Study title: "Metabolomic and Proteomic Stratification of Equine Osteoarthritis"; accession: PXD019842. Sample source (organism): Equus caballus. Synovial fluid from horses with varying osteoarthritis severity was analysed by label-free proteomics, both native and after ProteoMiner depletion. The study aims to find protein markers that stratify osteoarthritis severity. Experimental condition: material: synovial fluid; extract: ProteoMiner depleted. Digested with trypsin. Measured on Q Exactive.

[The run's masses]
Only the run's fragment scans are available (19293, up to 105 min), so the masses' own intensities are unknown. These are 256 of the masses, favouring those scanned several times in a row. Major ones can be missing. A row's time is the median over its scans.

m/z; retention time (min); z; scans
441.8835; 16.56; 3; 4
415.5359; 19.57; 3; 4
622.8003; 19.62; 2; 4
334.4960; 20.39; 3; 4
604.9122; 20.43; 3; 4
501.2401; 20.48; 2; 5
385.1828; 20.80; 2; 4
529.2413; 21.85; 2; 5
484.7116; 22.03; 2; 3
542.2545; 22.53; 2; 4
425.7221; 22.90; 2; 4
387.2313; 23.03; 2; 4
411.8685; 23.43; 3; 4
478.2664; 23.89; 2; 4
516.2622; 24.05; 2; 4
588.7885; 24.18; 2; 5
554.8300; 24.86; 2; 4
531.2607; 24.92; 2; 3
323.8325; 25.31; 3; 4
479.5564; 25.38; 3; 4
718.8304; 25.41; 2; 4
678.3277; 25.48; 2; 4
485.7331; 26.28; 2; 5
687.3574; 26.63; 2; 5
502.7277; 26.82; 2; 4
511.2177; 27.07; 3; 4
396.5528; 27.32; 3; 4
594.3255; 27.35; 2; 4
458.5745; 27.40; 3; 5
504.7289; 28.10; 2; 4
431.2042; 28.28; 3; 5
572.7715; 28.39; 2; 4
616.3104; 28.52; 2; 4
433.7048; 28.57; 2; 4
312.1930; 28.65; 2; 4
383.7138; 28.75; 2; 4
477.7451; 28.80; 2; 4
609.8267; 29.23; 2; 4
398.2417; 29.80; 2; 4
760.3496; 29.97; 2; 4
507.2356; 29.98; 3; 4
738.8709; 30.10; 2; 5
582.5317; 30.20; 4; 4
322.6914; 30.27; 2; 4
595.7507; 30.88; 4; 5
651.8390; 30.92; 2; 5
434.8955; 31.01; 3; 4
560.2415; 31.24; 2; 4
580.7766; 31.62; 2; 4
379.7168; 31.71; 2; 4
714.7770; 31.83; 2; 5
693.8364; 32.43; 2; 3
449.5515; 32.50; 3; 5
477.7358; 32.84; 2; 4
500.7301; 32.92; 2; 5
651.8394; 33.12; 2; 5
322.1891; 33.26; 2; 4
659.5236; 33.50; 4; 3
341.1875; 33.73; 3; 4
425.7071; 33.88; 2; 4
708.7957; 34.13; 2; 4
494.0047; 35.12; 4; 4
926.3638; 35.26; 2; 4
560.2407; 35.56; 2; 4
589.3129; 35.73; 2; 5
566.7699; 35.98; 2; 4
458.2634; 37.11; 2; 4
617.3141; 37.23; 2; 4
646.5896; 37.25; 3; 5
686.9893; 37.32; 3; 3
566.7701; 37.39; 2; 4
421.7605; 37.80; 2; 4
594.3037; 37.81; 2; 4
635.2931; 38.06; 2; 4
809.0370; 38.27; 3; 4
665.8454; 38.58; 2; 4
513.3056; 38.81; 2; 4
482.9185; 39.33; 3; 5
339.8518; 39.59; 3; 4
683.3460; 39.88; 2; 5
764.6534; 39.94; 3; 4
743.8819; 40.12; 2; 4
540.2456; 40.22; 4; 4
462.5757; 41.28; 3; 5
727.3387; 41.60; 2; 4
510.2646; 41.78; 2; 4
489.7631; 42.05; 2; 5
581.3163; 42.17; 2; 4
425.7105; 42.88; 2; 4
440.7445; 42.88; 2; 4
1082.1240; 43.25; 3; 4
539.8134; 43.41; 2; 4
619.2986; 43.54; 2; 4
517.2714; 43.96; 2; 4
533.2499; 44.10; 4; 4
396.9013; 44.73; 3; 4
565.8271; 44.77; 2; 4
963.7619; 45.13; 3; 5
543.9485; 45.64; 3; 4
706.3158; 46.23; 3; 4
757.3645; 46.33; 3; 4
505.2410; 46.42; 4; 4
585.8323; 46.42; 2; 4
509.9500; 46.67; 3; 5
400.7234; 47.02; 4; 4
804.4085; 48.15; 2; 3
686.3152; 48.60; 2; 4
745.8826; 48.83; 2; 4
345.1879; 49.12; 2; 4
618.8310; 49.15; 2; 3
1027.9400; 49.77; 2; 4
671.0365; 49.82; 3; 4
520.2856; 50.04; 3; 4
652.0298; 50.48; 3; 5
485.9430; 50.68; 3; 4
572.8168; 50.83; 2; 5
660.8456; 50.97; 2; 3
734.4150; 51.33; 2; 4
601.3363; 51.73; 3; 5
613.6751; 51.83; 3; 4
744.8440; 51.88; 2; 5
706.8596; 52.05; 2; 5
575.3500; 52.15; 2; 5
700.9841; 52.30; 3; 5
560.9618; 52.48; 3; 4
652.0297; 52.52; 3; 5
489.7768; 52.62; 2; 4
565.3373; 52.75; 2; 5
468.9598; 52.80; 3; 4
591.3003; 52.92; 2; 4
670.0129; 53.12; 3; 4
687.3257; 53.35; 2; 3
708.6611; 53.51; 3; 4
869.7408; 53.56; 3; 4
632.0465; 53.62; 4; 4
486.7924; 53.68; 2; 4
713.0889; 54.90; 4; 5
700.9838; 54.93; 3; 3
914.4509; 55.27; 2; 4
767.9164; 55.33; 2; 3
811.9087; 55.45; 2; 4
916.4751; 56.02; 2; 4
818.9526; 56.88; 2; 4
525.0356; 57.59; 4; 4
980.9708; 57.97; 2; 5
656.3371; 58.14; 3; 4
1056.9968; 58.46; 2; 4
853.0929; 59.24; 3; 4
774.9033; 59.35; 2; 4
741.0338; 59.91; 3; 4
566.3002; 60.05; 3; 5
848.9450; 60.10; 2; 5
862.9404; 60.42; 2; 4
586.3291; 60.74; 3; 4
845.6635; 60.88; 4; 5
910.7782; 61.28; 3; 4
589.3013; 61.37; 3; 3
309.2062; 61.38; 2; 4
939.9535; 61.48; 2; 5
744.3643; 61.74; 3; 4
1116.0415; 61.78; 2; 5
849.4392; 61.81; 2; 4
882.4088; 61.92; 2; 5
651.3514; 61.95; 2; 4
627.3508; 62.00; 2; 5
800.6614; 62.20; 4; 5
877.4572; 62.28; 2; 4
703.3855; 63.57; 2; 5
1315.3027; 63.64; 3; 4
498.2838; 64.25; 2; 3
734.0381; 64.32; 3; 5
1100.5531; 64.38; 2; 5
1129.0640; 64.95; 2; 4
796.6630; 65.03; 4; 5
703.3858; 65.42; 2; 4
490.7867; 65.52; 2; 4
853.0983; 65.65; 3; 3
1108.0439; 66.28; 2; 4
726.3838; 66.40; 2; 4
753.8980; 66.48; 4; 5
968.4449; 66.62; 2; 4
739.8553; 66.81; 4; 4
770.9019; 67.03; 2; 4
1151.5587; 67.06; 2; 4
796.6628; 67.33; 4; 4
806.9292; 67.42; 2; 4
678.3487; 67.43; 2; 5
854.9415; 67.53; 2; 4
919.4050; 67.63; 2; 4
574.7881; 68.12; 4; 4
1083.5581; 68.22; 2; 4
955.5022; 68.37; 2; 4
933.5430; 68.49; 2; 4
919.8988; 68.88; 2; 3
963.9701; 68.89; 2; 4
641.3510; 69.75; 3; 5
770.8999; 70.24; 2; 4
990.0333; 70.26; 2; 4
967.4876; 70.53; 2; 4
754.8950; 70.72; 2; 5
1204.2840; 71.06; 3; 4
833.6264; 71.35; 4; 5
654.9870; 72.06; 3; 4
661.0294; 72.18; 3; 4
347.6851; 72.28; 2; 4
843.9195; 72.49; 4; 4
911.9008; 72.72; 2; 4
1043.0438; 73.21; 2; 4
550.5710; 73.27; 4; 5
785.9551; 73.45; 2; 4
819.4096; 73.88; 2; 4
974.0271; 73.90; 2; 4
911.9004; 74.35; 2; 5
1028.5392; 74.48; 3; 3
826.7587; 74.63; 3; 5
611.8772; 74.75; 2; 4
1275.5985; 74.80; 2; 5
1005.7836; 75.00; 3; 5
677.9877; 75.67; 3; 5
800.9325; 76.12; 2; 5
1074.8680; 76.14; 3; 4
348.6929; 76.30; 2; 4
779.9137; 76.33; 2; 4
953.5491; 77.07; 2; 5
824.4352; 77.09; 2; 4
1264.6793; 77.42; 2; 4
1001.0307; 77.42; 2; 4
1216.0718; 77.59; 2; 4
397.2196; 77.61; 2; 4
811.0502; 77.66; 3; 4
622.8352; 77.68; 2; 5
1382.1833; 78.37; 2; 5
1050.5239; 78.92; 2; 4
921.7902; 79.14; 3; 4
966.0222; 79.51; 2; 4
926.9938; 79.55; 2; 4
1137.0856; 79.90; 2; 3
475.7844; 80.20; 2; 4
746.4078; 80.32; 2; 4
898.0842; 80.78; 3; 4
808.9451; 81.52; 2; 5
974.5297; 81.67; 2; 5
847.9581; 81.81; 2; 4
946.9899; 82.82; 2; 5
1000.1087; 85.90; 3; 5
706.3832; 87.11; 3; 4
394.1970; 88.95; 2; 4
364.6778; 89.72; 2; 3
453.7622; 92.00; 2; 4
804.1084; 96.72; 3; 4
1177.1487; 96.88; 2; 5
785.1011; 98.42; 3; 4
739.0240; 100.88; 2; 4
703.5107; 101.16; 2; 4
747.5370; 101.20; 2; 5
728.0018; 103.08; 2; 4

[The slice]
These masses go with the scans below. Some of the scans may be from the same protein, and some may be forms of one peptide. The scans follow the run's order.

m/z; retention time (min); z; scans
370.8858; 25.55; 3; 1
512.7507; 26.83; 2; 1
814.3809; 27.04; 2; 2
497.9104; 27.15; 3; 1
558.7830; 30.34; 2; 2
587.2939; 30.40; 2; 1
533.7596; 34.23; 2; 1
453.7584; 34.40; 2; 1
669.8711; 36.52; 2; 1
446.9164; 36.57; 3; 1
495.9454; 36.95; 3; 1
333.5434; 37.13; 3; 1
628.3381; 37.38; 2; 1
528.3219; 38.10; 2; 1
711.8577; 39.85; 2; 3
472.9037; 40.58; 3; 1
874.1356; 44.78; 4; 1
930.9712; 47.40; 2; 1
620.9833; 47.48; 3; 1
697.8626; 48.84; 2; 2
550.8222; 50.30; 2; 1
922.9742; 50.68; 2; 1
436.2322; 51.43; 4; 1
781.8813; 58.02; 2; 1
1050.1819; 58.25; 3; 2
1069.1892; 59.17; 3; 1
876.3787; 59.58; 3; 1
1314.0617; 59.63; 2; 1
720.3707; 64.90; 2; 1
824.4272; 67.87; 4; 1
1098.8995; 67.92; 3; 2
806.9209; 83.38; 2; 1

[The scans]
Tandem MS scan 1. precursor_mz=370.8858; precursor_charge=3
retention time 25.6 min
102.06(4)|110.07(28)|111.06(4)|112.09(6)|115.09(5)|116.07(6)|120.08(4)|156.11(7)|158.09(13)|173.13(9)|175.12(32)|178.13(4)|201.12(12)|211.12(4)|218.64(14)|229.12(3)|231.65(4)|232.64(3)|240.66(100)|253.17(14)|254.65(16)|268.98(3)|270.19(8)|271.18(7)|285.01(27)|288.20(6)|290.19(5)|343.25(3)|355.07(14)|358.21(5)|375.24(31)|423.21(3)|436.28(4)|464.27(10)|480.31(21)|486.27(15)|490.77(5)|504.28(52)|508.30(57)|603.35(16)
Match: LRTHVESLR (99%)
Protein: Apolipoprotein A-I (APOA1, A0A9L0RR06)
Interpreted peaks:
ion	m/z
y1	175.12
y2	288.20
y3	375.24
y4	504.28
y5	603.35
b2	270.19
b4	508.30
b4 2+	254.65
y1-NH3	158.09
y2-NH3	271.18
y3-NH3	358.21
y4-H2O	486.27
y8-NH3 2+	490.77
b2-NH3	253.17
a3	343.25
a4	480.31
SL-CO internal	173.13
SL internal	201.12
VE internal	229.12
immonium E	102.06
immonium H	110.07
immonium R-NH3	112.09

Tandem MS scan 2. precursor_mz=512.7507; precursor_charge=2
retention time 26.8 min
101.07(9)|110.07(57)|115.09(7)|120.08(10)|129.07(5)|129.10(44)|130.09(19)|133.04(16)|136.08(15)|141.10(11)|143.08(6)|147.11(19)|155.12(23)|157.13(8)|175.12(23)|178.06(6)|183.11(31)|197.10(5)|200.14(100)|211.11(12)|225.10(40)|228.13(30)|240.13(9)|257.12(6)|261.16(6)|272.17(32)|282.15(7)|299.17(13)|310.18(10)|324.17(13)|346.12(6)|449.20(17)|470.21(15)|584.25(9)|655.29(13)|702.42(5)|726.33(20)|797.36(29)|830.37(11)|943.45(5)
Match: NLAAANC[+57.0215]YK (99%)
Protein: Adenosine kinase (A0A9R1SKR4)
Interpreted peaks:
ion	m/z
y1	147.11
y2	310.18
y3	470.21
y4	584.25
y5	655.29
y6	726.33
y7	797.36
b2	228.13
b3	299.17
y1-H2O	129.10
y1-NH3	130.09
b2-NH3	211.11
b3-NH3	282.15
a2	200.14
AA-CO internal	115.09
AA internal	143.08
AAN internal	257.12
ANC[+57.0215] internal	346.12
immonium C(cam)	133.04
immonium Y	136.08

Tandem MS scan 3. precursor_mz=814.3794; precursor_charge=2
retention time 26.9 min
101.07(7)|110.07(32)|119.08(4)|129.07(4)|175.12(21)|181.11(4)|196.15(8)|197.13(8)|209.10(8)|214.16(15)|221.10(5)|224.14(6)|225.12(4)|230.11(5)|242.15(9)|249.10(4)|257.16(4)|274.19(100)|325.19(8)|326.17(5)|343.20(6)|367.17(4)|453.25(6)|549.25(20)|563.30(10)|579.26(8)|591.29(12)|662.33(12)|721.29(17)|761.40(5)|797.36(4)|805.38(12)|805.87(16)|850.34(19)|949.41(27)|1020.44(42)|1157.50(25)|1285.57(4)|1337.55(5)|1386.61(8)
Match: QLTQHAVEGDC[+57.0215]DVR (99%)
Protein: Alpha-2-HS-glycoprotein (AHSG, A0A5F5Q0V8)
Interpreted peaks:
ion	m/z
y1	175.12
y2	274.19
y4	549.25
y6	721.29
y7	850.34
y8	949.41
y9	1020.44
y10	1157.50
y10 2+	579.26
y11	1285.57
y12	1386.61
b2	242.15
b3	343.20
y2-NH3	257.16
b2-H2O	224.14
b2-NH3	225.12
b3-H2O	325.19
b3-NH3	326.17
b4-H2O	453.25
b5-NH3	591.29
b6-NH3	662.33
b7-NH3	761.40
b12-NH3	1337.55
a1	101.07
a2	214.16
precursor-H2O 2+	805.38
precursor-NH3 2+	805.87
HA-CO internal	181.11
HA internal	209.10
TQ internal	230.11
TQH internal	367.17
immonium H	110.07

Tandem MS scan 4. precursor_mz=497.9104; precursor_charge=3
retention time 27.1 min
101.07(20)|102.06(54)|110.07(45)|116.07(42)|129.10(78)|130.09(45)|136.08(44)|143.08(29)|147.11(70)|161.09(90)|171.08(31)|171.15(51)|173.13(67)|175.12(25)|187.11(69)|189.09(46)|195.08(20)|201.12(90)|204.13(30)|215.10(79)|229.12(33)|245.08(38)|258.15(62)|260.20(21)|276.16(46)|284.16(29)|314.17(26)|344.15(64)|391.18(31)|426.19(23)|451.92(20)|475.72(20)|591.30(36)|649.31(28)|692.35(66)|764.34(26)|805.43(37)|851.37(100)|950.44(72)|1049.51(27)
Match: VEDVVVSDEC[+57.0215]RGK (99%)
Protein: Glucosamine 6-phosphate N-acetyltransferase (K9K402)
Interpreted peaks:
ion	m/z
y1	147.11
y2	204.13
y5	649.31
y6	764.34
y7	851.37
y7 2+	426.19
y8	950.44
y8 2+	475.72
y9	1049.51
b2	229.12
b3	344.15
y1-H2O	129.10
y1-NH3	130.09
y2-NH3	187.11
a2	201.12
DVV internal	314.17
immonium E	102.06

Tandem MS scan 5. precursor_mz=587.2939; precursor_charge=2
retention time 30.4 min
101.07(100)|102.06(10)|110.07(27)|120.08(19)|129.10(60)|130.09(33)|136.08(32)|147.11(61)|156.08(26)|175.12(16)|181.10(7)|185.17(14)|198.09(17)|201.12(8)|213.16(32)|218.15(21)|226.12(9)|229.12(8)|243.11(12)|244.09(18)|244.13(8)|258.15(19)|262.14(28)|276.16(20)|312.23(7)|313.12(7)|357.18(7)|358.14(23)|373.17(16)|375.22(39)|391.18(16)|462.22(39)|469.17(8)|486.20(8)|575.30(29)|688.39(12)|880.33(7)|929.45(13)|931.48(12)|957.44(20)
Match: [+57.0215]-ANDQILAEDK (75%)
Protein: Adenosine kinase (A0A9R1SKR4), if the peptide is right
Interpreted peaks:
ion	m/z
y1	147.11
y2	262.14
y3	391.18
y4	462.22
y5	575.30
y6	688.39
y8	931.48
b2	243.11
b3	358.14
b4	486.20
y1-H2O	129.10
y1-NH3	130.09
y2-H2O	244.13
y3-H2O	373.17
b4-NH3	469.17
a1	101.07
DQ internal	244.09
DQI internal	357.18
immonium E	102.06

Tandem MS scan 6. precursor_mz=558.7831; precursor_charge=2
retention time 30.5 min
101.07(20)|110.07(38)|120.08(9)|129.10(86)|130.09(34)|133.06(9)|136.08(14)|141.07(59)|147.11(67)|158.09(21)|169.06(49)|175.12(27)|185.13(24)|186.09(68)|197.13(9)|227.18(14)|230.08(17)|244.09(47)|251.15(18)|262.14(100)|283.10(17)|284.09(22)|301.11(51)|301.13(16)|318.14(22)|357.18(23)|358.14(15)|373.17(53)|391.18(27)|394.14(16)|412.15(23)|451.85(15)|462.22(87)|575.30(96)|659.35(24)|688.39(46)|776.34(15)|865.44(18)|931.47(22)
Match: ANDQILAEDK (99%)
Protein: Adenosine kinase (A0A9R1SKR4)
Interpreted peaks:
ion	m/z
y1	147.11
y2	262.14
y3	391.18
y4	462.22
y5	575.30
y6	688.39
y8	931.47
b2	186.09
b3	301.11
y1-H2O	129.10
y1-NH3	130.09
y3-H2O	373.17
b2-NH3	169.06
b3-H2O	283.10
b3-NH3	284.09
b4-NH3	412.15
a2	158.09
LA internal	185.13
IL internal	227.18
ND internal	230.08
DQ internal	244.09
DQI internal	357.18
NDQ internal	358.14
immonium Q	101.07

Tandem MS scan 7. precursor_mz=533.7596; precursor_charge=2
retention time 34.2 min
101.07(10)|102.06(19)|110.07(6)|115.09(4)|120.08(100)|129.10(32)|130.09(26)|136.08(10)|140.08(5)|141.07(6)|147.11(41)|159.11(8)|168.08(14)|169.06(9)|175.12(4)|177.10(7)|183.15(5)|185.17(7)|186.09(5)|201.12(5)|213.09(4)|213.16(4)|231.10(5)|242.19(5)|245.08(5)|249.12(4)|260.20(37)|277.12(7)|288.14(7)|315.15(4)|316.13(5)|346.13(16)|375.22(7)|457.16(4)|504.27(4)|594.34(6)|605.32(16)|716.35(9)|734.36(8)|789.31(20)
Match: QGFETEDIK (99%)
Protein: Adenosine kinase (A0A9R1SKR4)
Interpreted peaks:
ion	m/z
y1	147.11
y2	260.20
y3	375.22
y4	504.27
y5	605.32
y6	734.36
b2	186.09
y1-H2O	129.10
y1-NH3	130.09
y2-H2O	242.19
y6-H2O	716.35
b2-H2O	168.08
b2-NH3	169.06
b3-H2O	315.15
b3-NH3	316.13
b7-H2O	789.31
a1	101.07
ET-H2O internal	213.09
ET internal	231.10
ED internal	245.08
FE-CO internal	249.12
FE internal	277.12
TED internal	346.13
immonium E	102.06
immonium F	120.08

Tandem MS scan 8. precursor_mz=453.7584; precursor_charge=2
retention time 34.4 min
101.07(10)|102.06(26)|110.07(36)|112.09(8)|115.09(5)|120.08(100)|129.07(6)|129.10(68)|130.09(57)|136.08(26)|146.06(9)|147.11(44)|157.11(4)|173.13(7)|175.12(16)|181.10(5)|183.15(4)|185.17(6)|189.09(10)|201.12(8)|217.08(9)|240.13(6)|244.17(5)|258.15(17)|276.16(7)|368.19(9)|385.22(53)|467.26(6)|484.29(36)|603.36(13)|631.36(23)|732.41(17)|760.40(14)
Match: RLDVFEK (75%)
Protein: 26S proteasome non-ATPase regulatory subunit 1 (PSMD1, A0A9L0RJ47), if the peptide is right
Interpreted peaks:
ion	m/z
y1	147.11
y2	276.16
b3	385.22
b4	484.29
b5	631.36
b6	760.40
y1-H2O	129.10
y1-NH3	130.09
y2-H2O	258.15
b3-NH3	368.19
b4-NH3	467.26
a5	603.36
a6	732.41
immonium E	102.06
immonium R-NH3	112.09
immonium F	120.08

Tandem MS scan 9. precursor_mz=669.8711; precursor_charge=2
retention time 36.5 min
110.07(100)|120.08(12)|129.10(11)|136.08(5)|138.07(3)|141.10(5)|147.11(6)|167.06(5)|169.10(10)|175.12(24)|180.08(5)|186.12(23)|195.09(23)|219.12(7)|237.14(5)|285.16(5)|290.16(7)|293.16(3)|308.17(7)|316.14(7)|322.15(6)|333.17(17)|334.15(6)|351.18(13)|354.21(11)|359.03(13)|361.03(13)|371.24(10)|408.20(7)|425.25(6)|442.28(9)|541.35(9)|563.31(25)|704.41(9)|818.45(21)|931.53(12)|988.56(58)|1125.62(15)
Match: NVHGINYVAPVR (99%)
Protein: Dipeptidyl peptidase 1 (CTSC, A0A3Q2LHV6)
Interpreted peaks:
ion	m/z
y1	175.12
y3	371.24
y4	442.28
y5	541.35
y6	704.41
y7	818.45
y8	931.53
y9	988.56
y10	1125.62
y10 2+	563.31
b3	351.18
b4	408.20
y3-NH3	354.21
y4-NH3	425.25
b3-H2O	333.17
b3-NH3	334.15
a2	186.12
AP-CO internal	141.10
AP internal	169.10
HG internal	195.09
VH internal	237.14
GIN internal	285.16
HGI internal	308.17
immonium H	110.07
immonium Y	136.08

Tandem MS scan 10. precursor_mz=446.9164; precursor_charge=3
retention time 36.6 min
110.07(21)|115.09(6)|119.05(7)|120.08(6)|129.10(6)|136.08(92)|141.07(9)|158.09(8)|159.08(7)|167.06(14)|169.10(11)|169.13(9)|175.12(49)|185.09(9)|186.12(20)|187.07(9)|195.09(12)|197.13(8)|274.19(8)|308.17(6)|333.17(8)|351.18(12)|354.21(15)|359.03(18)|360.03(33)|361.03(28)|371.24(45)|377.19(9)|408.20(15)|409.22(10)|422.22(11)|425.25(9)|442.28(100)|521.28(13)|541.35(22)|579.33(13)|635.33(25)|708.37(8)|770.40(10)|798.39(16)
The same neutral mass as scan 9, in a different charge state and at about the same time. Shared peaks include scan 9's b3, b4, y1, y3, y4 and y5.
Match: NVHGINYVAPVR (99%)
Protein: Dipeptidyl peptidase 1 (CTSC, A0A3Q2LHV6)
Interpreted peaks:
ion	m/z
y1	175.12
y2	274.19
y3	371.24
y3 2+	186.12
y4	442.28
y5	541.35
b3	351.18
b4	408.20
b5	521.28
b6	635.33
b7	798.39
y1-NH3	158.09
y3-NH3	354.21
y4-NH3	425.25
b3-H2O	333.17
a7	770.40
AP internal	169.10
PV-CO internal	169.13
HG internal	195.09
PV internal	197.13
HGI internal	308.17
HGIN internal	422.22
immonium H	110.07
immonium Y	136.08

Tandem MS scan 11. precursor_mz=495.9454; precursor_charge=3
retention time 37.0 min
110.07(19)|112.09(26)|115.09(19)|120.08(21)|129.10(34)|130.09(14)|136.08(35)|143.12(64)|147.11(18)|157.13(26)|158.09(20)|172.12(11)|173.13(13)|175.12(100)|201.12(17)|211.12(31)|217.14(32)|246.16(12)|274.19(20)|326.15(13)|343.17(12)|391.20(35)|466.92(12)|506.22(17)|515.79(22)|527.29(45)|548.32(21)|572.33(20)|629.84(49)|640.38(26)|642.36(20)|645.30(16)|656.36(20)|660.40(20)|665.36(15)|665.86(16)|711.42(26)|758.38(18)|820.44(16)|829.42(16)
Match: ARDLALAIRDSER (99%)
Protein: Macrophage-capping protein (CAPG, A0A3Q2H7R9)
Interpreted peaks:
ion	m/z
y1	175.12
y3	391.20
y4	506.22
y9 2+	515.79
y10 2+	572.33
y11 2+	629.84
b3	343.17
b5	527.29
b6	640.38
b7	711.42
b10 2+	548.32
b12 2+	656.36
y1-NH3	158.09
y5-NH3	645.30
y6-NH3	758.38
y7-NH3	829.42
b2-NH3	211.12
b3-NH3	326.15
immonium R-NH3	112.09

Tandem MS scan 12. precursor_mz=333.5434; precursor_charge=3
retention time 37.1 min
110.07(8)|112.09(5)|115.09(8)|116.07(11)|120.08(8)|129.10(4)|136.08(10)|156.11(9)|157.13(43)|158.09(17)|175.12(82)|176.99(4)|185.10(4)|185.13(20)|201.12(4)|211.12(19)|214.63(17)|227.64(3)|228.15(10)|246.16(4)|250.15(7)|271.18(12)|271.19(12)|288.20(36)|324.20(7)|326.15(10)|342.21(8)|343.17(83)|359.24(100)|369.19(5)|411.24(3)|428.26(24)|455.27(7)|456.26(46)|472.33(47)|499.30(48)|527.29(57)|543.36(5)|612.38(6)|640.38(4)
Relative to scan 11, this peptide measures about 487.21 Da lighter. The peaks in common include scan 11's b3, b5, b6 and y1.
Match: ARDLALAIR (99%)
Protein: Macrophage-capping protein (CAPG, A0A3Q2H7R9)
Interpreted peaks:
ion	m/z
y1	175.12
y2	288.20
y3	359.24
y4	472.33
y5	543.36
b2	228.15
b3	343.17
b4	456.26
b5	527.29
b6	640.38
y1-NH3	158.09
y2-NH3	271.18
y3-NH3	342.21
b2-NH3	211.12
b3-NH3	326.15
a4	428.26
a5	499.30
a6	612.38
LA-CO internal	157.13
LA internal	185.13
immonium R-NH3	112.09

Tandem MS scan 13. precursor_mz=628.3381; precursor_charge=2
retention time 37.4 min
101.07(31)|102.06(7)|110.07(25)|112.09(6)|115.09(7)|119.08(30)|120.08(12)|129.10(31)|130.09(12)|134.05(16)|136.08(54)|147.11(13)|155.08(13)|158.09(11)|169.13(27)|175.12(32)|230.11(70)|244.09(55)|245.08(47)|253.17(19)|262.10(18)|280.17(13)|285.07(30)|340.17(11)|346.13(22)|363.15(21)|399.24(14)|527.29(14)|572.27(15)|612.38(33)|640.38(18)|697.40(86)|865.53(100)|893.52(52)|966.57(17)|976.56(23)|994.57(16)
Match: LREQLGPVTQD (99%)
Protein: Apolipoprotein A-I (APOA1, A0A9L0RR06)
Interpreted peaks:
ion	m/z
y1	134.05
y2	262.10
y3	363.15
b3	399.24
b4	527.29
b5	640.38
b6	697.40
b8	893.52
b9	994.57
y2-H2O	244.09
y2-NH3	245.08
y3-NH3	346.13
b2-NH3	253.17
b9-H2O	976.56
a5	612.38
a8	865.53
a9	966.57
GP internal	155.08
TQ internal	230.11
immonium Q	101.07
immonium E	102.06
immonium R-NH3	112.09

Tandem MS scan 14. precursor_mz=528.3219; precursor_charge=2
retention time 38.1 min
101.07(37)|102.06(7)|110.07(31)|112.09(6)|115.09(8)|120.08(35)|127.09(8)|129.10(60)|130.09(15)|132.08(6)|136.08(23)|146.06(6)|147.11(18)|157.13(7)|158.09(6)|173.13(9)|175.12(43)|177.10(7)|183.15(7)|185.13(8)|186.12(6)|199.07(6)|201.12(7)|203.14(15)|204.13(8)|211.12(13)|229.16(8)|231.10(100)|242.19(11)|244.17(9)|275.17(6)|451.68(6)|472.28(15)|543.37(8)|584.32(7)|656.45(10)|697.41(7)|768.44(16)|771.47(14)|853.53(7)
Match: [+57.0215]-ARDLALAIR (30%) or ARD[+57.0215]LALAIR (10%)
Same sequence; the site is what is uncertain.
Protein: Macrophage-capping protein (CAPG, A0A3Q2H7R9), if the peptide is right
Interpreted peaks under the best match:
ion	m/z
y1	175.12
y5	543.37
y6	656.45
y7	771.47
b5	584.32
b6	697.41
b7	768.44
y1-NH3	158.09
a1	101.07
immonium R-NH3	112.09

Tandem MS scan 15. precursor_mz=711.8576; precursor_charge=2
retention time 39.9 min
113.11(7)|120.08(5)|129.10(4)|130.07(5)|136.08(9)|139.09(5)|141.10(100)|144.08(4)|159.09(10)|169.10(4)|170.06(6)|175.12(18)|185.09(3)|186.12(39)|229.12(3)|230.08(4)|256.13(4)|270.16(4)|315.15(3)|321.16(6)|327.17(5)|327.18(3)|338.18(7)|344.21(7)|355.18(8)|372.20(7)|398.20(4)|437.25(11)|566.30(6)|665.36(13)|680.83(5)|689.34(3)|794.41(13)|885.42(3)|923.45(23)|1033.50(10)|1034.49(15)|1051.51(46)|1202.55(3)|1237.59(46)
Match: [+57.0215]-KWQEEVEVYR (90%)
Protein: Apolipoprotein A-I (APOA1, A0A9L0RR06)
Interpreted peaks:
ion	m/z
y1	175.12
y2	338.18
y3	437.25
y4	566.30
y5	665.36
y6	794.41
y7	923.45
y8	1051.51
y9	1237.59
b1	186.12
b2	372.20
y2-NH3	321.16
y8-H2O	1033.50
y8-NH3	1034.49
b2-NH3	355.18
a2	344.21
EV internal	229.12
WQ internal	315.15
immonium Y	136.08
immonium W	159.09

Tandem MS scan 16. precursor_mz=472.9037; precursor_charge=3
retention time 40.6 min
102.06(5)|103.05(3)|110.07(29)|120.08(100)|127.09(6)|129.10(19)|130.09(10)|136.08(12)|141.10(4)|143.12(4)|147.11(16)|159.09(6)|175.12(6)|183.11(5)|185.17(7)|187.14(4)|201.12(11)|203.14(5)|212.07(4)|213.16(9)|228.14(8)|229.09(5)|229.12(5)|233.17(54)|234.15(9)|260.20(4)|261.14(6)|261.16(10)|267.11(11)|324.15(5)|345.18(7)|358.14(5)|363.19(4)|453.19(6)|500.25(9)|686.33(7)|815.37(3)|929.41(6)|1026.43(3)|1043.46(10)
Match: IFINNEWHESK (99%)
Protein: Retinaldehyde dehydrogenase 3 (ALDH1A3, A0A9L0SS01)
Interpreted peaks:
ion	m/z
y1	147.11
y2	234.15
y3	363.19
y4	500.25
y5	686.33
y6	815.37
y7	929.41
y8	1043.46
b2	261.16
y1-H2O	129.10
y1-NH3	130.09
y3-H2O	345.18
y8-NH3	1026.43
a2	233.17
IN internal	228.14
NN internal	229.09
HE internal	267.11
WH internal	324.15
NNE internal	358.14
EWH internal	453.19
immonium E	102.06
immonium H	110.07
immonium F	120.08
immonium W	159.09

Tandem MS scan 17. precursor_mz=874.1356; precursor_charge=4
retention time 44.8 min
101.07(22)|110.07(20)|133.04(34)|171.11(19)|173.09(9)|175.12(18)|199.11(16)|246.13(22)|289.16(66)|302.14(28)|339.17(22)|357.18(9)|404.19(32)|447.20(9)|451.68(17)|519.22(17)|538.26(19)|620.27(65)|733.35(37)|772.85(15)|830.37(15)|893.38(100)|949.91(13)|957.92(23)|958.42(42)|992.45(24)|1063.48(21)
Match: TAEVHVDAHYYEQNEQPTGTC[+57.0215]AVC[+57.0215]ITDDNR (90%)
Protein: Adenosine kinase (A0A9R1SKR4)
Interpreted peaks:
ion	m/z
y1	175.12
y2	289.16
y3	404.19
y4	519.22
y5	620.27
y6	733.35
y7	893.38
y7 2+	447.20
y8	992.45
y9	1063.48
b2	173.09
b3	302.14
b5	538.26
b16 2+	957.92
AV internal	171.11
PT internal	199.11
PTGT internal	357.18
immonium Q	101.07
immonium H	110.07
immonium C(cam)	133.04
b16 2+ M+1	958.42

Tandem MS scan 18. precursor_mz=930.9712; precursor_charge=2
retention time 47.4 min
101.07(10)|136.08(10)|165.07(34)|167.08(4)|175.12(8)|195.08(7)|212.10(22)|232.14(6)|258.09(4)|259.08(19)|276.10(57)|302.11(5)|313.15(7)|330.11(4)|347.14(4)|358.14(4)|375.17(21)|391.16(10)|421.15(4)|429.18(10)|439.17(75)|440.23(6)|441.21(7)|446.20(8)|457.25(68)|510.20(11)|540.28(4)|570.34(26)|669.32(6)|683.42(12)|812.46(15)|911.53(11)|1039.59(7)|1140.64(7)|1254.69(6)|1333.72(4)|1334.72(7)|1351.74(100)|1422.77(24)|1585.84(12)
Match: M[+15.9949]QYAPNTQVEILPQGR (99%)
Protein: Macrophage-capping protein (CAPG, A0A3Q2H7R9)
Interpreted peaks:
ion	m/z
y1	175.12
y2	232.14
y4	457.25
y5	570.34
y6	683.42
y7	812.46
y8	911.53
y9	1039.59
y10	1140.64
y11	1254.69
y12	1351.74
y13	1422.77
y14	1585.84
b2	276.10
b3	439.17
b4	510.20
y4-NH3	440.23
y12-H2O	1333.72
y12-NH3	1334.72
b2-CH4SO	212.10
b2-H2O	258.09
b2-NH3	259.08
b3-CH4SO	375.17
b3-H2O	421.15
b4-CH4SO	446.20
PNT internal	313.15
PNTQ internal	441.21
PNTQV internal	540.28
PNTQVE internal	669.32
immonium Q	101.07
immonium Y	136.08

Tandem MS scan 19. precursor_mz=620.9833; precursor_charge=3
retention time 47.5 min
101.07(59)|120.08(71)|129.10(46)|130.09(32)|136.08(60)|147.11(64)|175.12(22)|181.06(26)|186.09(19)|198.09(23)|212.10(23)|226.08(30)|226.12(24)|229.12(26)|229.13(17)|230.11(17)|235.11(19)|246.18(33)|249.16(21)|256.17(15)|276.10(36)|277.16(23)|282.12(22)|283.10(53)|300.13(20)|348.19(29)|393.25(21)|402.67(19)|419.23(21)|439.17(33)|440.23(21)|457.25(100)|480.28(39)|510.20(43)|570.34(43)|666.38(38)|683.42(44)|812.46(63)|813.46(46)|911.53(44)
The same neutral mass as scan 18, at another charge and at about the same time. Recurring here: that scan's b3, b4, y1, y4, y5, y6, y7 and y8.
Match: M[+15.9949]QYAPNTQVEILPQGR (99%)
Protein: Macrophage-capping protein (CAPG, A0A3Q2H7R9)
Interpreted peaks:
ion	m/z
y1	175.12
y4	457.25
y4 2+	229.13
y5	570.34
y6	683.42
y7	812.46
y8	911.53
b2	276.10
b3	439.17
b4	510.20
y4-NH3	440.23
b2-CH4SO	212.10
QG internal	186.09
PQ internal	226.12
VE internal	229.12
TQ internal	230.11
YA internal	235.11
immonium Q	101.07
immonium Y	136.08
Likely co-fragmented peptide: QNGQFSVSFVK (2+), giving y1 147.11, y2 246.18, b3 300.13, y3 393.25, y4 480.28, y6 666.38, y7 813.46

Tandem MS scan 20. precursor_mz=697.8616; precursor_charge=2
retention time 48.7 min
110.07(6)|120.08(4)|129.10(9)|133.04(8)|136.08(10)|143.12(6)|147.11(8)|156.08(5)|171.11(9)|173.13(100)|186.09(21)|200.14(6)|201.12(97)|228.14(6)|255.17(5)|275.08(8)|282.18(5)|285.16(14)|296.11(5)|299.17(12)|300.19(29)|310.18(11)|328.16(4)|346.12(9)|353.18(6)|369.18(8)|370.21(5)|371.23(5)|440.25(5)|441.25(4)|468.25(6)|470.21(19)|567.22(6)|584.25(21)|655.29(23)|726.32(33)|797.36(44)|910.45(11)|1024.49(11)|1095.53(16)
Relative to scan 2, this peptide measures about 370.22 Da heavier. Recurring here: that scan's y1, y2, y3, y4, y5, y6 and y7.
Match: SLVANLAAANC[+57.0215]YK (99%)
Protein: Adenosine kinase (A0A9R1SKR4)
Interpreted peaks:
ion	m/z
y1	147.11
y2	310.18
y3	470.21
y4	584.25
y5	655.29
y6	726.32
y7	797.36
y8	910.45
y9	1024.49
y10	1095.53
b2	201.12
b3	300.19
b4	371.23
y1-H2O	129.10
y4-NH3	567.22
b3-H2O	282.18
b5-NH3	468.25
a2	173.13
VA-CO internal	143.12
VA internal	171.11
AN internal	186.09
NL-CO internal	200.14
NL internal	228.14
NC[+57.0215] internal	275.08
VAN internal	285.16
ANL internal	299.17
AAAN internal	328.16
ANC[+57.0215] internal	346.12
ANLA internal	370.21
immonium C(cam)	133.04
immonium Y	136.08

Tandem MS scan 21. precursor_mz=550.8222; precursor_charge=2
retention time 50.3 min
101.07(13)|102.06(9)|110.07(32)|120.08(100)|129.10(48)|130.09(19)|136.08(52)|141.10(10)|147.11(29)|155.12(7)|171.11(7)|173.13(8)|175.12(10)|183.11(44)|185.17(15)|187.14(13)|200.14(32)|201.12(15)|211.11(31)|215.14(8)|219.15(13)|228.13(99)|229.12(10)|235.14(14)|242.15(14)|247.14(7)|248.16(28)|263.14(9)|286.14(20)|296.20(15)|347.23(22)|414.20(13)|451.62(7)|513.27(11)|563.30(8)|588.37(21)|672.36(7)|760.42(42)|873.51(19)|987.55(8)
Match: LNIGDLQVTK (99%)
Protein: 26S proteasome non-ATPase regulatory subunit 13 (PSMD13, A0A5F5PPJ1)
Interpreted peaks:
ion	m/z
y1	147.11
y2	248.16
y3	347.23
y5	588.37
y7	760.42
y8	873.51
y9	987.55
b2	228.13
b5	513.27
y1-H2O	129.10
y1-NH3	130.09
b2-NH3	211.11
a2	200.14
IG internal	171.11
VT-CO internal	173.13
VT-H2O internal	183.11
VT internal	201.12
DL internal	229.12
LQ internal	242.15
IGD internal	286.14
GDLQ internal	414.20
immonium Q	101.07

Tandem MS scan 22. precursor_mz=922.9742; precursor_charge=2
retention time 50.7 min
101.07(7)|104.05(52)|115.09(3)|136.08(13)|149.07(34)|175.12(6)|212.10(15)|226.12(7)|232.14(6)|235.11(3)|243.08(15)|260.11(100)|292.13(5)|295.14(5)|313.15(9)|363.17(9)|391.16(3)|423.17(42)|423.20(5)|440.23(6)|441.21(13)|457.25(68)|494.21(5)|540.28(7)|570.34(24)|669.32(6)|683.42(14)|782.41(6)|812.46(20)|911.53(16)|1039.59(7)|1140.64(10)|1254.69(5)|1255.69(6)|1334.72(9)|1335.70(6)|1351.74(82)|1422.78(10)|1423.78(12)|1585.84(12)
Against scan 18, this peptide measures about 15.99 Da lighter. Recurring here: scan 18's y7, y8, y9, y10, y11, y12, y13 and y14. Moved by the same mass: that scan's b2 to 260.11, b3 to 423.17, b4 to 494.21.
Match: MQYAPNTQVEILPQGR (99%)
Protein: Macrophage-capping protein (CAPG, A0A3Q2H7R9)
Interpreted peaks:
ion	m/z
y1	175.12
y2	232.14
y4	457.25
y5	570.34
y6	683.42
y7	812.46
y8	911.53
y9	1039.59
y10	1140.64
y11	1254.69
y12	1351.74
y13	1422.78
y14	1585.84
b2	260.11
b3	423.17
b4	494.21
y4-NH3	440.23
y12-NH3	1334.72
b2-NH3	243.08
PN internal	212.10
PQ internal	226.12
YA internal	235.11
QY internal	292.13
PNT-H2O internal	295.14
PNT internal	313.15
QYA internal	363.17
PNTQ internal	441.21
PNTQV internal	540.28
PNTQVE internal	669.32
immonium Q	101.07
immonium M	104.05
immonium Y	136.08
y11 M+1	1255.69
y13 M+1	1423.78

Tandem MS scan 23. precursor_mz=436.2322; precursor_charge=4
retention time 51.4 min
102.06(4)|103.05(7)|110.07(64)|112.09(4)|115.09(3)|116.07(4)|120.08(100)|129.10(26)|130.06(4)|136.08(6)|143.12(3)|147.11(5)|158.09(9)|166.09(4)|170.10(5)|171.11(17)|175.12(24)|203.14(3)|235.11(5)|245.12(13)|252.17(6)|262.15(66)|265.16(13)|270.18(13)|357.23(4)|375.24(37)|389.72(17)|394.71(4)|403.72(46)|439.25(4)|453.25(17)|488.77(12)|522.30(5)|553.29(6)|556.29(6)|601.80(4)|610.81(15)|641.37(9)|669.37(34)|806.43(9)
Match: ERQAALHVAEDFISR (99%)
Protein: Macrophage-capping protein (CAPG, A0A3Q2H7R9)
Interpreted peaks:
ion	m/z
y1	175.12
y2	262.15
y3	375.24
y4	522.30
b5	556.29
b6	669.37
b7	806.43
b7 2+	403.72
b8 2+	453.25
b9 2+	488.77
b10 2+	553.29
b11 2+	610.81
y1-NH3	158.09
y2-NH3	245.12
y3-H2O	357.23
b7-H2O 2+	394.71
b11-H2O 2+	601.80
a1	102.06
a6	641.37
VA-CO internal	143.12
VA internal	171.11
immonium H	110.07
immonium R-NH3	112.09
immonium F	120.08

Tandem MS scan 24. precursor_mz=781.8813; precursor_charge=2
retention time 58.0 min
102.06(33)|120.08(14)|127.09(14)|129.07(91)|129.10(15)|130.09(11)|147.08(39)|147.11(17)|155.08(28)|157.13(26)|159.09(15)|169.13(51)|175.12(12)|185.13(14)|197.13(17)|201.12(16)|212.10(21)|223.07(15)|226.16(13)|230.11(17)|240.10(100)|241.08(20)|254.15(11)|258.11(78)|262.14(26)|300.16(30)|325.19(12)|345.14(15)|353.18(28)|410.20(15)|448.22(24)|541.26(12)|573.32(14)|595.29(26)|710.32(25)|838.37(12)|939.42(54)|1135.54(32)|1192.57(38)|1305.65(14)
Match: EQLGPVTQDFWDK (99%)
Protein: Apolipoprotein A-I (APOA1, A0A9L0RR06)
Interpreted peaks:
ion	m/z
y1	147.11
y2	262.14
y3	448.22
y4	595.29
y5	710.32
y6	838.37
y7	939.42
y9	1135.54
y10	1192.57
y11	1305.65
b2	258.11
y1-H2O	129.10
y1-NH3	130.09
b2-H2O	240.10
b2-NH3	241.08
b3-H2O	353.18
b4-H2O	410.20
a1	102.06
a2	230.11
GP-CO internal	127.09
GP internal	155.08
PV-CO internal	169.13
PV internal	197.13
VT internal	201.12
GPV internal	254.15
TQD internal	345.14
PVTQD internal	541.26
immonium F	120.08
immonium W	159.09

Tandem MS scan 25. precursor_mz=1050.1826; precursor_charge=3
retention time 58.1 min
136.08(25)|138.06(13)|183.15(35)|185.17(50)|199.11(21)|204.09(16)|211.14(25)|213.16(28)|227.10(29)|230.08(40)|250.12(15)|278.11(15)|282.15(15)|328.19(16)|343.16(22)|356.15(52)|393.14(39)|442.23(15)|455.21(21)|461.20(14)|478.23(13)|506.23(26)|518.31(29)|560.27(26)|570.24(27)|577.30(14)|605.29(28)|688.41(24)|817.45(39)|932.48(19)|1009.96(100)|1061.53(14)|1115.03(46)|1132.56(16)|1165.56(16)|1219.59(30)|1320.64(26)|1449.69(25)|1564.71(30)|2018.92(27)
Match: VLDNYLTTPLPEEVDETSAEDEGISQRK (99%)
Protein: Chloride intracellular channel protein 1 (CLIC1, F6ZHQ5)
Interpreted peaks:
ion	m/z
y4	518.31
y6	688.41
y7	817.45
y8	932.48
y9	1061.53
y10	1132.56
y11	1219.59
y12	1320.64
y13	1449.69
y14	1564.71
y18	2018.92
y18 2+	1009.96
y20 2+	1115.03
y21 2+	1165.56
b2	213.16
b3	328.19
b4	442.23
b5	605.29
a2	185.17
a5	577.30
PL-CO internal	183.15
TP internal	199.11
PL internal	211.14
PE internal	227.10
DN internal	230.08
NY-CO internal	250.12
NY internal	278.11
LDN internal	343.16
PEE internal	356.15
DNY internal	393.14
PEEV internal	455.21
LDNY internal	506.23
PEEVD internal	570.24
immonium Y	136.08

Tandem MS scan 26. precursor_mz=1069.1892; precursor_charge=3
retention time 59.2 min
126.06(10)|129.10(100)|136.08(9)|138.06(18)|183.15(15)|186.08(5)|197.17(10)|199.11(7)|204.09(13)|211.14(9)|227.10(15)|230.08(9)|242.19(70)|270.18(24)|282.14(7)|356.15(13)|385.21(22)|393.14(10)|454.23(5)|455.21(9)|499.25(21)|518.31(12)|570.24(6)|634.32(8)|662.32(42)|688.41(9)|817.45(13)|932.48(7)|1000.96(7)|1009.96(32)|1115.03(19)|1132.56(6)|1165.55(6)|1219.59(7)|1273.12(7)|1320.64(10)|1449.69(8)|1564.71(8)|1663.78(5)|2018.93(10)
Compared with scan 25, this peptide measures about 57.02 Da heavier. Recurring here: scan 25's y11, y12, y13, y14, y18, y18 2+, y20 2+ and y21 2+. Shifted by that mass: that scan's b2 to 270.18, b3 to 385.21, b4 to 499.25, b5 to 662.32.
Match: [+57.0215]-VLDNYLTTPLPEEVDETSAEDEGISQRK (75%)
Protein: Chloride intracellular channel protein 1 (CLIC1, F6ZHQ5), if the peptide is right
Interpreted peaks:
ion	m/z
y4	518.31
y6	688.41
y7	817.45
y8	932.48
y10	1132.56
y11	1219.59
y12	1320.64
y13	1449.69
y14	1564.71
y15	1663.78
y18	2018.93
y18 2+	1009.96
y20 2+	1115.03
y21 2+	1165.55
b2	270.18
b3	385.21
b4	499.25
b5	662.32
y18-H2O 2+	1000.96
a1	129.10
a2	242.19
a5	634.32
PL-CO internal	183.15
TP internal	199.11
PL internal	211.14
PE internal	227.10
DN internal	230.08
PEE internal	356.15
DNY internal	393.14
PEEV internal	455.21
PEEVD internal	570.24
immonium Y	136.08

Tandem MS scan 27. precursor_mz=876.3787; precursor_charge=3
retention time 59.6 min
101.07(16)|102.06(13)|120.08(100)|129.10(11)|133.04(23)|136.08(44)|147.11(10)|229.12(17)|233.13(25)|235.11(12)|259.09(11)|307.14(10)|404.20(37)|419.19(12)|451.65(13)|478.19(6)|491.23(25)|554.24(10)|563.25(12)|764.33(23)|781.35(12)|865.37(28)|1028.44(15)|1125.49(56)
Match: YAQDFGVVEEGC[+57.0215]FPYTGTDSPC[+57.0215]K (99%)
Protein: Dipeptidyl peptidase 1 (CTSC, A0A3Q2LHV6)
Interpreted peaks:
ion	m/z
y1	147.11
y2	307.14
y3	404.20
y4	491.23
y7	764.33
y8	865.37
y9	1028.44
y10	1125.49
y10 2+	563.25
b2	235.11
b4	478.19
b7	781.35
y1-H2O	129.10
y10-H2O 2+	554.24
VE internal	229.12
EE internal	259.09
DFGV internal	419.19
immonium Q	101.07
immonium E	102.06
immonium F	120.08
immonium C(cam)	133.04
immonium Y	136.08

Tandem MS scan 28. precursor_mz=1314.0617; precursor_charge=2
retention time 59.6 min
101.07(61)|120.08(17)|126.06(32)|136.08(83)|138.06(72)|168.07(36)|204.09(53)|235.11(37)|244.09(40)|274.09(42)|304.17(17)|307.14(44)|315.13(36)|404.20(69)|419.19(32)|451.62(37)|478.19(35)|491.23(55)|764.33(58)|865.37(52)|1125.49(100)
The same neutral mass as scan 27, at another charge and at about the same time. The peaks in common include that scan's b2, b4, y2, y3, y4, y7, y8 and y10.
Match: YAQDFGVVEEGC[+57.0215]FPYTGTDSPC[+57.0215]K (90%)
Protein: Dipeptidyl peptidase 1 (CTSC, A0A3Q2LHV6)
Interpreted peaks:
ion	m/z
y2	307.14
y3	404.20
y4	491.23
y7	764.33
y8	865.37
y10	1125.49
b2	235.11
b4	478.19
QD internal	244.09
FGV internal	304.17
AQD internal	315.13
DFGV internal	419.19
immonium Q	101.07
immonium F	120.08
immonium Y	136.08

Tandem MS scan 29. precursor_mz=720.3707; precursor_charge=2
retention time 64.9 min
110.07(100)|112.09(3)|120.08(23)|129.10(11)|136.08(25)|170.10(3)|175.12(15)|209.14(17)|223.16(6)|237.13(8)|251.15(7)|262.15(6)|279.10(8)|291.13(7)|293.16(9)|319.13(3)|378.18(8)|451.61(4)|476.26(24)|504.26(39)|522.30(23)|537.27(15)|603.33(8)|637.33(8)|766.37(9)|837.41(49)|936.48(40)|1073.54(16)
Against scan 23, the neutral mass is about 302.17 Da lighter. Shared peaks include scan 23's y1, y2 and y4. Shifted by that mass: scan 23's b7 to 504.26 (b5 here).
Match: [-17.0265]-QAALHVAEDFISR (99%)
Protein: Macrophage-capping protein (CAPG, A0A3Q2H7R9)
Interpreted peaks:
ion	m/z
y1	175.12
y2	262.15
y4	522.30
y5	637.33
y6	766.37
y7	837.41
y8	936.48
y9	1073.54
y9 2+	537.27
b5	504.26
b6	603.33
b6-H2O 2+	293.16
a5	476.26
HV-CO internal	209.14
LH-CO internal	223.16
HV internal	237.13
LH internal	251.15
immonium H	110.07
immonium R-NH3	112.09
immonium F	120.08

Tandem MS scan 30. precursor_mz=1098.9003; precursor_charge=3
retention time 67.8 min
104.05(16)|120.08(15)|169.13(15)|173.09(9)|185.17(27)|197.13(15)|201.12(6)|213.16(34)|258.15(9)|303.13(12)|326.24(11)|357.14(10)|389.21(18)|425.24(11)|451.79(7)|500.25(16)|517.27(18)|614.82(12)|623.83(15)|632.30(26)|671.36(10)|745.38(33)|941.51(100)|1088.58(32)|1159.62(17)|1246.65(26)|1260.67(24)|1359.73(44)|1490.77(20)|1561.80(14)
Match: IVIFTQGRDDTIMATGSEVTAFPVLDQNQK (90%)
Protein: Adenosine kinase (A0A9R1SKR4)
Interpreted peaks:
ion	m/z
y3	389.21
y4	517.27
y5	632.30
y6	745.38
y8	941.51
y9	1088.58
y10	1159.62
y11	1260.67
b2	213.16
b3	326.24
b11	1246.65
b11 2+	623.83
b12	1359.73
b13	1490.77
b14	1561.80
y2-NH3	258.15
y4-NH3	500.25
b11-H2O 2+	614.82
b12-H2O 2+	671.36
a2	185.17
PV-CO internal	169.13
AT internal	173.09
PV internal	197.13
VT internal	201.12
PVLD internal	425.24
immonium M	104.05
immonium F	120.08

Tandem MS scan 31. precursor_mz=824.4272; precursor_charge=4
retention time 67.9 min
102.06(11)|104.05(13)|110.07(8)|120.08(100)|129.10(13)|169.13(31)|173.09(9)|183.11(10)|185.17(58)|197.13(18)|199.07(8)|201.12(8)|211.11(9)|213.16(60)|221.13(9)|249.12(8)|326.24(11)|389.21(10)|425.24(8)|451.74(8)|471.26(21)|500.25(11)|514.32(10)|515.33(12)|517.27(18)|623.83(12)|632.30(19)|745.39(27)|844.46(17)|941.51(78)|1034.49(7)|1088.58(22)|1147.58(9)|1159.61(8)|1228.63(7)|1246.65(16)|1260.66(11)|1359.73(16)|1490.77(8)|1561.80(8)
Same neutral mass as scan 30, at another charge and at about the same time. Shared peaks include scan 30's y3, y4, y5, y6, y8, y9, y10 and y11.
Match: IVIFTQGRDDTIMATGSEVTAFPVLDQNQK (99%)
Protein: Adenosine kinase (A0A9R1SKR4)
Interpreted peaks:
ion	m/z
y3	389.21
y4	517.27
y5	632.30
y6	745.39
y7	844.46
y8	941.51
y8 2+	471.26
y9	1088.58
y10	1159.61
y11	1260.66
b2	213.16
b3	326.24
b11	1246.65
b11 2+	623.83
b12	1359.73
b13	1490.77
b14	1561.80
y1-H2O	129.10
y4-NH3	500.25
b11-H2O	1228.63
a2	185.17
PV-CO internal	169.13
AT internal	173.09
VT-H2O internal	183.11
PV internal	197.13
VT internal	201.12
FT-CO internal	221.13
FT internal	249.12
PVLD internal	425.24
immonium E	102.06
immonium M	104.05
immonium F	120.08

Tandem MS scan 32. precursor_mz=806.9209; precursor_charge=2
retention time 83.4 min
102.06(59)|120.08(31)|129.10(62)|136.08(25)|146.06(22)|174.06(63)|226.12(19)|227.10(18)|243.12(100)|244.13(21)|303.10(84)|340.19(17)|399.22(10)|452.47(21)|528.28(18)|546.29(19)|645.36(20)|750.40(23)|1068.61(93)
Match: [+42.0106]-MELEPELLLQEAR (30%)
Protein: Cytokine receptor-like factor 3 (CRLF3, F7E2C7), if the peptide is right
Interpreted peaks:
ion	m/z
y9	1068.61
b1	174.06
b2	303.10
a1	146.06
LEP internal	340.19
immonium E	102.06

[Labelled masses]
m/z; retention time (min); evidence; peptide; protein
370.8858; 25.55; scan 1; LRTHVESLR; APOA1
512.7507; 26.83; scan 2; NLAAANC[+57.0215]YK; Adenosine kinase (A0A9R1SKR4)
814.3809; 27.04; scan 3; QLTQHAVEGDC[+57.0215]DVR; AHSG
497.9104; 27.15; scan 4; VEDVVVSDEC[+57.0215]RGK; Glucosamine 6-phosphate N-acetyltransferase (K9K402)
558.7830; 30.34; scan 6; ANDQILAEDK; Adenosine kinase (A0A9R1SKR4)
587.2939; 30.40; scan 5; [+57.0215]-ANDQILAEDK (uncertain); Adenosine kinase (A0A9R1SKR4), if the peptide is right
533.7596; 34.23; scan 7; QGFETEDIK; Adenosine kinase (A0A9R1SKR4)
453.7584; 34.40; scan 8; RLDVFEK (uncertain); PSMD1, if the peptide is right
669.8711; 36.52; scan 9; NVHGINYVAPVR; CTSC
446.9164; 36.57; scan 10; NVHGINYVAPVR; CTSC
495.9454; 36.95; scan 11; ARDLALAIRDSER; CAPG
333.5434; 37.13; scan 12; ARDLALAIR; CAPG
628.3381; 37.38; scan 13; LREQLGPVTQD; APOA1
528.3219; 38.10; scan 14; [+57.0215]-ARDLALAIR (only a guess); CAPG, if the peptide is right
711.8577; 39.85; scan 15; [+57.0215]-KWQEEVEVYR; APOA1
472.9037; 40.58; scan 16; IFINNEWHESK; ALDH1A3
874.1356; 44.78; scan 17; TAEVHVDAHYYEQNEQPTGTC[+57.0215]AVC[+57.0215]ITDDNR; Adenosine kinase (A0A9R1SKR4)
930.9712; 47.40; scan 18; M[+15.9949]QYAPNTQVEILPQGR; CAPG
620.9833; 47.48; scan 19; M[+15.9949]QYAPNTQVEILPQGR; CAPG
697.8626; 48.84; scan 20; SLVANLAAANC[+57.0215]YK; Adenosine kinase (A0A9R1SKR4)
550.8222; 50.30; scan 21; LNIGDLQVTK; PSMD13
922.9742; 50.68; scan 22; MQYAPNTQVEILPQGR; CAPG
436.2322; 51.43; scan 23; ERQAALHVAEDFISR; CAPG
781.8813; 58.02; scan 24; EQLGPVTQDFWDK; APOA1
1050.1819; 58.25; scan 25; VLDNYLTTPLPEEVDETSAEDEGISQRK; CLIC1
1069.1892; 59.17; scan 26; [+57.0215]-VLDNYLTTPLPEEVDETSAEDEGISQRK (uncertain); CLIC1, if the peptide is right
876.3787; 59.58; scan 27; YAQDFGVVEEGC[+57.0215]FPYTGTDSPC[+57.0215]K; CTSC
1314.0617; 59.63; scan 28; YAQDFGVVEEGC[+57.0215]FPYTGTDSPC[+57.0215]K; CTSC
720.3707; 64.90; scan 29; [-17.0265]-QAALHVAEDFISR; CAPG
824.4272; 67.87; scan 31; IVIFTQGRDDTIMATGSEVTAFPVLDQNQK; Adenosine kinase (A0A9R1SKR4)
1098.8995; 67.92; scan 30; IVIFTQGRDDTIMATGSEVTAFPVLDQNQK; Adenosine kinase (A0A9R1SKR4)
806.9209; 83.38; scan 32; [+42.0106]-MELEPELLLQEAR (only a guess); CRLF3, if the peptide is right

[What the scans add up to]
- Scans 1, 13, 15 and 24: 4 peptides of Apolipoprotein A-I (APOA1, A0A9L0RR06). These scans cover residues 83-97, 130-139 and 160-168 of its 251 residues.
- Scans 2, 6, 7, 17, 20, 30 and 31: 6 peptides of Adenosine kinase (A0A9R1SKR4). These scans cover residues 35-44, 103-145, 234-242 and 261-290 of its 345 residues. Scan 5 may belong here too.
- Scans 9, 10, 27 and 28: 2 peptides of Dipeptidyl peptidase 1 (CTSC, A0A3Q2LHV6). These scans cover residues 339-350 and 410-432 of its 563 residues.
- Scans 11, 12, 18, 19, 22, 23 and 29: 5 peptides of Macrophage-capping protein (CAPG, A0A3Q2H7R9). These scans cover residues 296-308 and 411-441 of its 454 residues. Scan 14 may belong here too.